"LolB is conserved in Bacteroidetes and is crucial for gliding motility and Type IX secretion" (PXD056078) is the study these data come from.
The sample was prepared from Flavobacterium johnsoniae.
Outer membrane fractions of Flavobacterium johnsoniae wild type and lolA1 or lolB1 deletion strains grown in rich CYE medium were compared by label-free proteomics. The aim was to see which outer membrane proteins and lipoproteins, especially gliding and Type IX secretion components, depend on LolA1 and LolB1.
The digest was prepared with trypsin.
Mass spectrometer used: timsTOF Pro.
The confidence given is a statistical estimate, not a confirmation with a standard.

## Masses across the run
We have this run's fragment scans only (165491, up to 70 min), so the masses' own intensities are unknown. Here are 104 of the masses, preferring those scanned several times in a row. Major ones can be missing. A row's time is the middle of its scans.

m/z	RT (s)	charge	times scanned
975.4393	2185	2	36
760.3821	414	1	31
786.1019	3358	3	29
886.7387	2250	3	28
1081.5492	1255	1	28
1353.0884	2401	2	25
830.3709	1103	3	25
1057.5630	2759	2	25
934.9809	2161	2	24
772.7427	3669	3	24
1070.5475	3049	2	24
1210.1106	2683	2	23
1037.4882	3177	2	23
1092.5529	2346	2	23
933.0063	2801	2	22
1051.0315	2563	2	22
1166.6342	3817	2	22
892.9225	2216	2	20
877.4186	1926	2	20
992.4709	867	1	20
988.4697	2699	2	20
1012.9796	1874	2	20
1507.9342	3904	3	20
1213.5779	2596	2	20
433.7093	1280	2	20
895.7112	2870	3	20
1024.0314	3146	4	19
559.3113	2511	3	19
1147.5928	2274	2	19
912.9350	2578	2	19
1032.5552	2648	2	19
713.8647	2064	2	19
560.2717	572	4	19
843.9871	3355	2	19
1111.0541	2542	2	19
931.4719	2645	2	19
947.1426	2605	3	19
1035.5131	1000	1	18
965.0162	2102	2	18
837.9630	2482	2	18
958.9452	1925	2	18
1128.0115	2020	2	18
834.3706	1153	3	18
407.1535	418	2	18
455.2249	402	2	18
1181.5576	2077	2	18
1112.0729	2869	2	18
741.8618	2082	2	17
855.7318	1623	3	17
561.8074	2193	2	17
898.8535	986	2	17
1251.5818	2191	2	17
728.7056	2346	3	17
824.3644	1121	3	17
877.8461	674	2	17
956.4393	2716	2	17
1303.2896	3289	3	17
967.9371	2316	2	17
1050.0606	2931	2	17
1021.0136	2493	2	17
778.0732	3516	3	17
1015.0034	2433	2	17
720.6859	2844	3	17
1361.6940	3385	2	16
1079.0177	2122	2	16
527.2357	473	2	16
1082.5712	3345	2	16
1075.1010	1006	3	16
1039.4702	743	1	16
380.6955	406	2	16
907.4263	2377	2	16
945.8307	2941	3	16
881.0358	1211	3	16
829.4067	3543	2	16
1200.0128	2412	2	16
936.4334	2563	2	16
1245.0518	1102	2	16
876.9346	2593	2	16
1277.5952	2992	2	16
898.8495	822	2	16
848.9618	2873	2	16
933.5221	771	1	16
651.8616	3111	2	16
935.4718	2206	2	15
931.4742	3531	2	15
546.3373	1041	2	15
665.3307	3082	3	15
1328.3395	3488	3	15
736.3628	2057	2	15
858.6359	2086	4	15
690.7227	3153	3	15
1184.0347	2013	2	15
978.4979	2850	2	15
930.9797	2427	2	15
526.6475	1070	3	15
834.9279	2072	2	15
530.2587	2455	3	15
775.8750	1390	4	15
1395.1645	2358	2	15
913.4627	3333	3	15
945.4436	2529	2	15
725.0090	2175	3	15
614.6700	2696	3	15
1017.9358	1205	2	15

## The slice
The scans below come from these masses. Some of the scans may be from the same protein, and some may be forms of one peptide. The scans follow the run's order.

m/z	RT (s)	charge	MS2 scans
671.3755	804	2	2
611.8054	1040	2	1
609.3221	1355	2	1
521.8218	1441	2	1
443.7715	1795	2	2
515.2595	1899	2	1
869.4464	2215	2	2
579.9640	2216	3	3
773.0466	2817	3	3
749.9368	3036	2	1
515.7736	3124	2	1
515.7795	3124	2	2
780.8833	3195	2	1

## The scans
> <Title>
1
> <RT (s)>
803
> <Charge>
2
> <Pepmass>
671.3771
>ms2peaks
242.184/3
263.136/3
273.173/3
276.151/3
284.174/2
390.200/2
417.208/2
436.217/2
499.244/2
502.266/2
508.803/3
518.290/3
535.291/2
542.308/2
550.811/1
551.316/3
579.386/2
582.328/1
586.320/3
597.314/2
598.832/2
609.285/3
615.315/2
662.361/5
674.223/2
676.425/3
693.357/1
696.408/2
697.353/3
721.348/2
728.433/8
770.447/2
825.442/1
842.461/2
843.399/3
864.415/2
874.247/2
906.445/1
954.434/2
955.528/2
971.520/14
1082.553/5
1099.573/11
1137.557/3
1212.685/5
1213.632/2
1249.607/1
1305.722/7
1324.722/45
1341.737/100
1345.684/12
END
Interpreted peaks: 276.151 y2, 390.200 y3, 518.290 y4, 728.433 y6, 842.461 y7, 971.520 y8, 1212.685 y10, 825.442 y7-NH3, 693.357 b6-H2O, 662.361 parent-H2O++, 1341.737 parent
Best candidate: ELKENPLKNEK (0.90)
From: LysM domain-containing protein (SAMN05444388_105125, A0A1M5NU33)

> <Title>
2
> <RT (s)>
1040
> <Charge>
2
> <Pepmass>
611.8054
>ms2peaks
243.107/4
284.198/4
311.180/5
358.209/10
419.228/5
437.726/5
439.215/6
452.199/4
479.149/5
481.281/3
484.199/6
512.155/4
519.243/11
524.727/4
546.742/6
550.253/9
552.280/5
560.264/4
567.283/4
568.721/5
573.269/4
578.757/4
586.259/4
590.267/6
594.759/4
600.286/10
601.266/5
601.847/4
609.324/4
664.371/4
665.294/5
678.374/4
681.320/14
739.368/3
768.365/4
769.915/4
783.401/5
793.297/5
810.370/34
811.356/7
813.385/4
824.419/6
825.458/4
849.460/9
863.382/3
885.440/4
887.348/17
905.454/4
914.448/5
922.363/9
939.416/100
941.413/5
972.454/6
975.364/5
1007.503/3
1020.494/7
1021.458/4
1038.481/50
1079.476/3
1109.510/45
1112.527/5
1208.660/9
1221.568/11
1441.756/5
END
Interpreted peaks: 439.215 y3, 567.283 y4, 681.320 y5, 810.370 y6, 939.416 y7, 1038.481 y8, 1109.510 y9, 284.198 b3, 550.253 y4-NH3, 922.363 y7-NH3, 1021.458 y8-NH3, 546.742 y9-NH3++
Best candidate: IAVEENQEYK (0.99)
From: LysM domain-containing protein (SAMN05444388_105125, A0A1M5NU33)

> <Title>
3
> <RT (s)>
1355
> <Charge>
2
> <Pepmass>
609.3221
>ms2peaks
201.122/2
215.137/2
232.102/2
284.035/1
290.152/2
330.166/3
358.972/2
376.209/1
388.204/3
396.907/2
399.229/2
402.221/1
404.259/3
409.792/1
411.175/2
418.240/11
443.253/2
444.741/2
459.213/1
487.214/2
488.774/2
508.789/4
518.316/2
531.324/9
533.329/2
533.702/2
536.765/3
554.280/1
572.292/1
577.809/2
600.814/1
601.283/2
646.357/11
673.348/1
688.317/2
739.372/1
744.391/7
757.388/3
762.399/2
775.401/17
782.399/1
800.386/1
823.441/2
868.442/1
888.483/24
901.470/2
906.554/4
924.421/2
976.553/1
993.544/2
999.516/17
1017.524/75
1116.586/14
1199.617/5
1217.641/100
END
Interpreted peaks: 418.240 y3, 531.324 y4, 646.357 y5, 775.401 y6, 388.204 y6++, 888.483 y7, 444.741 y7++, 1017.524 y8, 1116.586 y9, 201.122 b2, 330.166 b3, 443.253 b4, 572.292 b5, 757.388 y6-H2O, 999.516 y8-H2O, 554.280 b5-H2O, 782.399 b7-H2O, 600.814 parent-NH3++, 1217.641 parent
Best candidate: TVEIEDLKDR (0.99)
From: LysM domain-containing protein (SAMN05444388_105125, A0A1M5NU33)

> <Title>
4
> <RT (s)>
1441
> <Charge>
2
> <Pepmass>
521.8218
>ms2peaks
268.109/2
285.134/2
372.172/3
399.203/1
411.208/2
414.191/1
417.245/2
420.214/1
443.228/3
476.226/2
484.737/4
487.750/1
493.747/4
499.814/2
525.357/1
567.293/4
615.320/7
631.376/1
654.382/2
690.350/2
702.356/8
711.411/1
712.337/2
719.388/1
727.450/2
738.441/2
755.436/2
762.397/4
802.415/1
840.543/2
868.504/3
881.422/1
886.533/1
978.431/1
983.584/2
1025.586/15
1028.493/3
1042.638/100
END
Interpreted peaks: 631.376 y5, 886.533 y8, 525.357 b5, 654.382 b6, 755.436 b7, 1042.638 parent
Best candidate: RAALIETIR (0.90)
From: 5'-nucleotidase (SAMN05444388_104103, A0A1M6V6T4)

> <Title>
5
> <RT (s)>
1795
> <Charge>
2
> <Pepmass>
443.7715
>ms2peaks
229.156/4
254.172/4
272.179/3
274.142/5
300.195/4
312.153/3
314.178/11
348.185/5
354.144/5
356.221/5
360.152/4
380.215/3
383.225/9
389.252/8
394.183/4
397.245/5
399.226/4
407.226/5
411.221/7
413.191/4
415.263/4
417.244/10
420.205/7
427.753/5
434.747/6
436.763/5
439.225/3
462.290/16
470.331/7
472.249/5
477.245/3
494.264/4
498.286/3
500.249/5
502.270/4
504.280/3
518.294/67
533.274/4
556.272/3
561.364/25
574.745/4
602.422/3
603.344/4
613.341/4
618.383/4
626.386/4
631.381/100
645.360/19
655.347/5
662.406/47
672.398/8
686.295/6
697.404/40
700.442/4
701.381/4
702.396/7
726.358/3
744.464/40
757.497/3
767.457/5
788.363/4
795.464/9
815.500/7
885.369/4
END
Interpreted peaks: 389.252 y3, 518.294 y4, 631.381 y5, 744.464 y6, 815.500 y7, 356.221 int LIE
Best candidate: AALIETIR (0.99)
From: 5'-nucleotidase (SAMN05444388_104103, A0A1M6V6T4)

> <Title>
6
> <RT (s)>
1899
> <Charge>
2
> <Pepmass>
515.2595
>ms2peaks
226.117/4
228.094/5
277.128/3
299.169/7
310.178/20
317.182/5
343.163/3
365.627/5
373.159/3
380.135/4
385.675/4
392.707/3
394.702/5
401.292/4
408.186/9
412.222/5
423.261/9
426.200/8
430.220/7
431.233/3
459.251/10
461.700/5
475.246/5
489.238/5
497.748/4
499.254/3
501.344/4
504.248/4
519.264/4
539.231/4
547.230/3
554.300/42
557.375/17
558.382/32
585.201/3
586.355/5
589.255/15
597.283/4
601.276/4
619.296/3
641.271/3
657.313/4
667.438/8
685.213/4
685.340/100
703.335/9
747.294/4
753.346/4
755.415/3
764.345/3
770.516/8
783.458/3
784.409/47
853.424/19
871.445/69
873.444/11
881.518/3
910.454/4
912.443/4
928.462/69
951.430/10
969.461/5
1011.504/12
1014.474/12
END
Interpreted peaks: 310.178 y2, 423.261 y3, 554.300 y4, 685.340 y5, 784.409 y6, 392.707 y6++, 871.445 y7, 928.462 y8, 853.424 y7-H2O, 910.454 y8-H2O, 228.094 b3-H2O, 539.231 int MMLY
Best candidate: TGSVMMLYK (0.99)
From: Aminopeptidase N (Fjoh_1551, A5FJN6)

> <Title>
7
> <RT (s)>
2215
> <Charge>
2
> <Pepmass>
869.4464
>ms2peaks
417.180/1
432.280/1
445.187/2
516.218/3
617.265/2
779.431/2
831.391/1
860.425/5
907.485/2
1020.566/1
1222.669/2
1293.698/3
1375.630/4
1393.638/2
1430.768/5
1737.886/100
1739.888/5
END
Interpreted peaks: 432.280 y4, 779.431 y7, 907.485 y8, 1020.566 y9, 1222.669 y11, 1293.698 y12, 1430.768 y13, 445.187 b4, 516.218 b5, 617.265 b6, 831.391 b8, 1393.638 b13, 1375.630 b13-H2O, 860.425 parent-H2O++
Best candidate: SGYHATTIQAFESVVK (0.99)
From: Aminopeptidase N (Fjoh_1551, A5FJN6)

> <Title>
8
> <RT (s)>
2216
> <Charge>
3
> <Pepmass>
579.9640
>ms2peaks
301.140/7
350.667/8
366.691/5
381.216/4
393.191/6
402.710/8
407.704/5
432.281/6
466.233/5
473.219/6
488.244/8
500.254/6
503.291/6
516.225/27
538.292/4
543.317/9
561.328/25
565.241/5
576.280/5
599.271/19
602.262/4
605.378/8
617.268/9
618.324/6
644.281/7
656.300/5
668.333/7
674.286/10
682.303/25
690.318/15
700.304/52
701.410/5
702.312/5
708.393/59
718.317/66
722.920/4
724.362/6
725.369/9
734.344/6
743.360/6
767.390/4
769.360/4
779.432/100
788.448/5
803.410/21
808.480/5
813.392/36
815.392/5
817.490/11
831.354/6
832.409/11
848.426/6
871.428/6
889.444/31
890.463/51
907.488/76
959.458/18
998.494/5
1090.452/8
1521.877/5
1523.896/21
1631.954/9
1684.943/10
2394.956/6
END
Same neutral mass as scan 7, at another charge and at about the same time. The peaks in common include that scan's b5, b6, y4, y7 and y8.
Interpreted peaks: 432.281 y4, 561.328 y5, 708.393 y6, 779.432 y7, 907.488 y8, 516.225 b5, 617.268 b6, 718.317 b7, 959.458 b9, 543.317 y5-H2O, 381.216 y7-H2O++, 890.463 y8-NH3, 700.304 b7-H2O, 813.392 b8-H2O, 690.318 a7
Best candidate: SGYHATTIQAFESVVK (0.99)
From: Aminopeptidase N (Fjoh_1551, A5FJN6)

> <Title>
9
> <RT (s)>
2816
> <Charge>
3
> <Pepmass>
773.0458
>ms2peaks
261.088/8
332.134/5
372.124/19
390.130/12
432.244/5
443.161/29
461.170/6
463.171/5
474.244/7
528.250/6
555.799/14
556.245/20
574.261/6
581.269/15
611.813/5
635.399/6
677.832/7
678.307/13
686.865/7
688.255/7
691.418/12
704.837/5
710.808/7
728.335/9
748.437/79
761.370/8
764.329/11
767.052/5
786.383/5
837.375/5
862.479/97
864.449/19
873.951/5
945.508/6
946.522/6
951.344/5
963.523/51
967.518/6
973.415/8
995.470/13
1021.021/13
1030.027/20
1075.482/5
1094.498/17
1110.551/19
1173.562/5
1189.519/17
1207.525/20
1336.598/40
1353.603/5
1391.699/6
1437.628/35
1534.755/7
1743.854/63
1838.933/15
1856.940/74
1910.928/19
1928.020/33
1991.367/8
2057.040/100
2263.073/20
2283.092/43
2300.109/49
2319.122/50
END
Interpreted peaks: 691.418 y6, 748.437 y7, 862.479 y8, 963.523 y9, 555.799 y10++, 1743.854 y15, 1856.940 y16, 1928.020 y17, 2057.040 y18, 261.088 b2, 390.130 b3, 461.170 b4, 574.261 b5, 1207.525 b10, 728.335 b12++, 945.508 y9-H2O, 677.832 y12-NH3++, 1838.933 y16-H2O, 1910.928 y17-NH3, 372.124 b3-H2O, 443.161 b4-H2O, 556.245 b5-H2O, 1075.482 b9-H2O, 1189.519 b10-H2O, 1336.598 b11-H2O, 1437.628 b12-H2O, 767.052 parent-H2O+++
Best candidate: EMEAIDKEFNFTNGGNFIIK (0.90)
From: Aminopeptidase N (Fjoh_1551, A5FJN6)

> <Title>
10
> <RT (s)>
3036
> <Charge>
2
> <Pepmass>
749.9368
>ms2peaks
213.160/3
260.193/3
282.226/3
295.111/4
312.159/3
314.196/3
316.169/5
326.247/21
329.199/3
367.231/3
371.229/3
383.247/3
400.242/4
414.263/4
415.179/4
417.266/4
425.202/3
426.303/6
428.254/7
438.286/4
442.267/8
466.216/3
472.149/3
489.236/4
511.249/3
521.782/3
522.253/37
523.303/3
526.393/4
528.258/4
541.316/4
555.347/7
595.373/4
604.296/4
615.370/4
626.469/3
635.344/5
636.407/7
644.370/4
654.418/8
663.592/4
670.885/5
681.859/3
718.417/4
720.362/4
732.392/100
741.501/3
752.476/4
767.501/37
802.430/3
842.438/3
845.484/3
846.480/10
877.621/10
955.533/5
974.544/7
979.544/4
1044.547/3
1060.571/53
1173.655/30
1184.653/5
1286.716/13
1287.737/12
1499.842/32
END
Interpreted peaks: 425.202 y3, 522.253 y4, 635.344 y5, 732.392 y6, 845.484 y7, 1060.571 y9, 1173.655 y10, 1286.716 y11, 213.160 b2, 326.247 b3, 654.418 b6, 767.501 b7, 955.533 y8-H2O, 521.782 y9-H2O++, 636.407 b6-H2O, 442.267 int LISQ, 489.236 int LPYD
Best candidate: VILISQIPLPYDK (0.90)
From: Candidate alpha-glycosyltransferase Glycosyltransferase family 4 (Fjoh_0308, A5FN77)

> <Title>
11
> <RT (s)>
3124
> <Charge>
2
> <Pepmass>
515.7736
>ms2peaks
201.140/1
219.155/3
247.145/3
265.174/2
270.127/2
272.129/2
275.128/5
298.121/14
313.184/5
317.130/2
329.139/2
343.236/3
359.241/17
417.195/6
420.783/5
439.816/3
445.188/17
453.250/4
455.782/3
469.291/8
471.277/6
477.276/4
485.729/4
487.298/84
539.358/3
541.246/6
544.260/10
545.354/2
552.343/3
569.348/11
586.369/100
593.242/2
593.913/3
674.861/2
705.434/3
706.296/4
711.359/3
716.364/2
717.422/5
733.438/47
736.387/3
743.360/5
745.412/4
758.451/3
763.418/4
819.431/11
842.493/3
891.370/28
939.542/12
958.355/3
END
Interpreted peaks: 359.241 y3, 487.298 y4, 586.369 y5, 733.438 y6, 298.121 b2, 445.188 b3, 544.260 b4, 743.360 b6, 469.291 y4-H2O, 569.348 y5-NH3, 270.127 a2, 417.195 a3, 247.145 int FV
Best candidate: (pyro)-QWFVQAIR (0.99)
From: Aminopeptidase N (Fjoh_1551, A5FJN6)

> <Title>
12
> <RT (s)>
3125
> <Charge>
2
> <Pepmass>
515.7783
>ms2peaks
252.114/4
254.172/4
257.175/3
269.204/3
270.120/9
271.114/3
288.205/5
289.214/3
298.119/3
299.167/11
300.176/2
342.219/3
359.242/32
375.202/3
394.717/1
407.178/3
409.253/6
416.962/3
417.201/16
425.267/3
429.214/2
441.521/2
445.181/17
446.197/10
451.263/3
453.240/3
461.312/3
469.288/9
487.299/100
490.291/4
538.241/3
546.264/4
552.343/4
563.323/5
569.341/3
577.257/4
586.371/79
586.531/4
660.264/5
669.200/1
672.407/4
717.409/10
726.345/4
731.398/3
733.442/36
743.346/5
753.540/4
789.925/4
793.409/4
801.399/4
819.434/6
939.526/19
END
The same precursor as scan 11 and at about the same time. Recurring here: that scan's b2, b3, b6, y3, y4, y5 and y6.
Interpreted peaks: 288.205 y2, 359.242 y3, 487.299 y4, 586.371 y5, 733.442 y6, 298.119 b2, 445.181 b3, 743.346 b6, 342.219 y3-NH3, 469.288 y4-H2O, 569.341 y5-NH3, 270.120 a2, 375.202 int FVQ
Best candidate: (pyro)-QWFVQAIR (0.99)
From: Aminopeptidase N (Fjoh_1551, A5FJN6)

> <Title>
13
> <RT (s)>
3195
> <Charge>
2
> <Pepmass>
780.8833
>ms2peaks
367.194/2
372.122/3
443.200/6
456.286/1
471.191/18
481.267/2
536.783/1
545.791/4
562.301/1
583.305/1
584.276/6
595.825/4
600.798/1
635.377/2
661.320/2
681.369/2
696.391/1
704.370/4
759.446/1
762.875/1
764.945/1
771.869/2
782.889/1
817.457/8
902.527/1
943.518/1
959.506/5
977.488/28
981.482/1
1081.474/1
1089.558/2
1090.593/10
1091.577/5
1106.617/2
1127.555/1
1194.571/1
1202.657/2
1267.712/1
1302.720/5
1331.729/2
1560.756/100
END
Interpreted peaks: 367.194 y3, 704.370 y6, 817.457 y7, 977.488 y8, 1090.593 y9, 545.791 y9++, 1302.720 y11, 372.122 b3, 471.191 b4, 584.276 b5, 1081.474 b9, 1194.571 b10, 536.783 y9-H2O++, 771.869 parent-H2O++, 1560.756 parent
Best candidate: C(pyrocam)DLVIC(cam)LSHLGYK (0.75)
From: 5'-nucleotidase (SAMN05444388_104103, A0A1M6V6T4), if the peptide is right

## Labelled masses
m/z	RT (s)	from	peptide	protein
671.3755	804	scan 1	ELKENPLKNEK	LysM domain-containing protein (A0A1M5NU33)
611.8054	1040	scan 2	IAVEENQEYK	LysM domain-containing protein (A0A1M5NU33)
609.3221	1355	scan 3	TVEIEDLKDR	LysM domain-containing protein (A0A1M5NU33)
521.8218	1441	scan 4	RAALIETIR	5'-nucleotidase (A0A1M6V6T4)
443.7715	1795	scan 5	AALIETIR	5'-nucleotidase (A0A1M6V6T4)
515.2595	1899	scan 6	TGSVMMLYK	Aminopeptidase N (A5FJN6)
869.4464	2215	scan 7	SGYHATTIQAFESVVK	Aminopeptidase N (A5FJN6)
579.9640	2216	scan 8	SGYHATTIQAFESVVK	Aminopeptidase N (A5FJN6)
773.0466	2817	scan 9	EMEAIDKEFNFTNGGNFIIK	Aminopeptidase N (A5FJN6)
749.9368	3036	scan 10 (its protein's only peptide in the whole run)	VILISQIPLPYDK	Candidate alpha-glycosyltransferase Glycosyltransferase family 4 (A5FN77) (rests on one peptide)
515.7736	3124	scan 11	(pyro)-QWFVQAIR	Aminopeptidase N (A5FJN6)
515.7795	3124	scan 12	(pyro)-QWFVQAIR	Aminopeptidase N (A5FJN6)
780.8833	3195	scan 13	C(pyrocam)DLVIC(cam)LSHLGYK (uncertain)	5'-nucleotidase (A0A1M6V6T4), if the peptide is right

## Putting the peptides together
- Scans 1, 2 and 3: 3 peptides of LysM domain-containing protein (SAMN05444388_105125, A0A1M5NU33). These scans cover residues 281-290, 410-419 and 529-539 of its 634 residues.
- Scans 4 and 5: 2 peptides of 5'-nucleotidase (SAMN05444388_104103, A0A1M6V6T4). These scans cover residues 65-73 of its 303 residues. Scan 13 may belong here too.
- Scans 6, 7, 8, 9, 11 and 12: 4 peptides of Aminopeptidase N (Fjoh_1551, A5FJN6). These scans cover residues 523-542, 544-551, 571-579 and 600-615 of its 615 residues.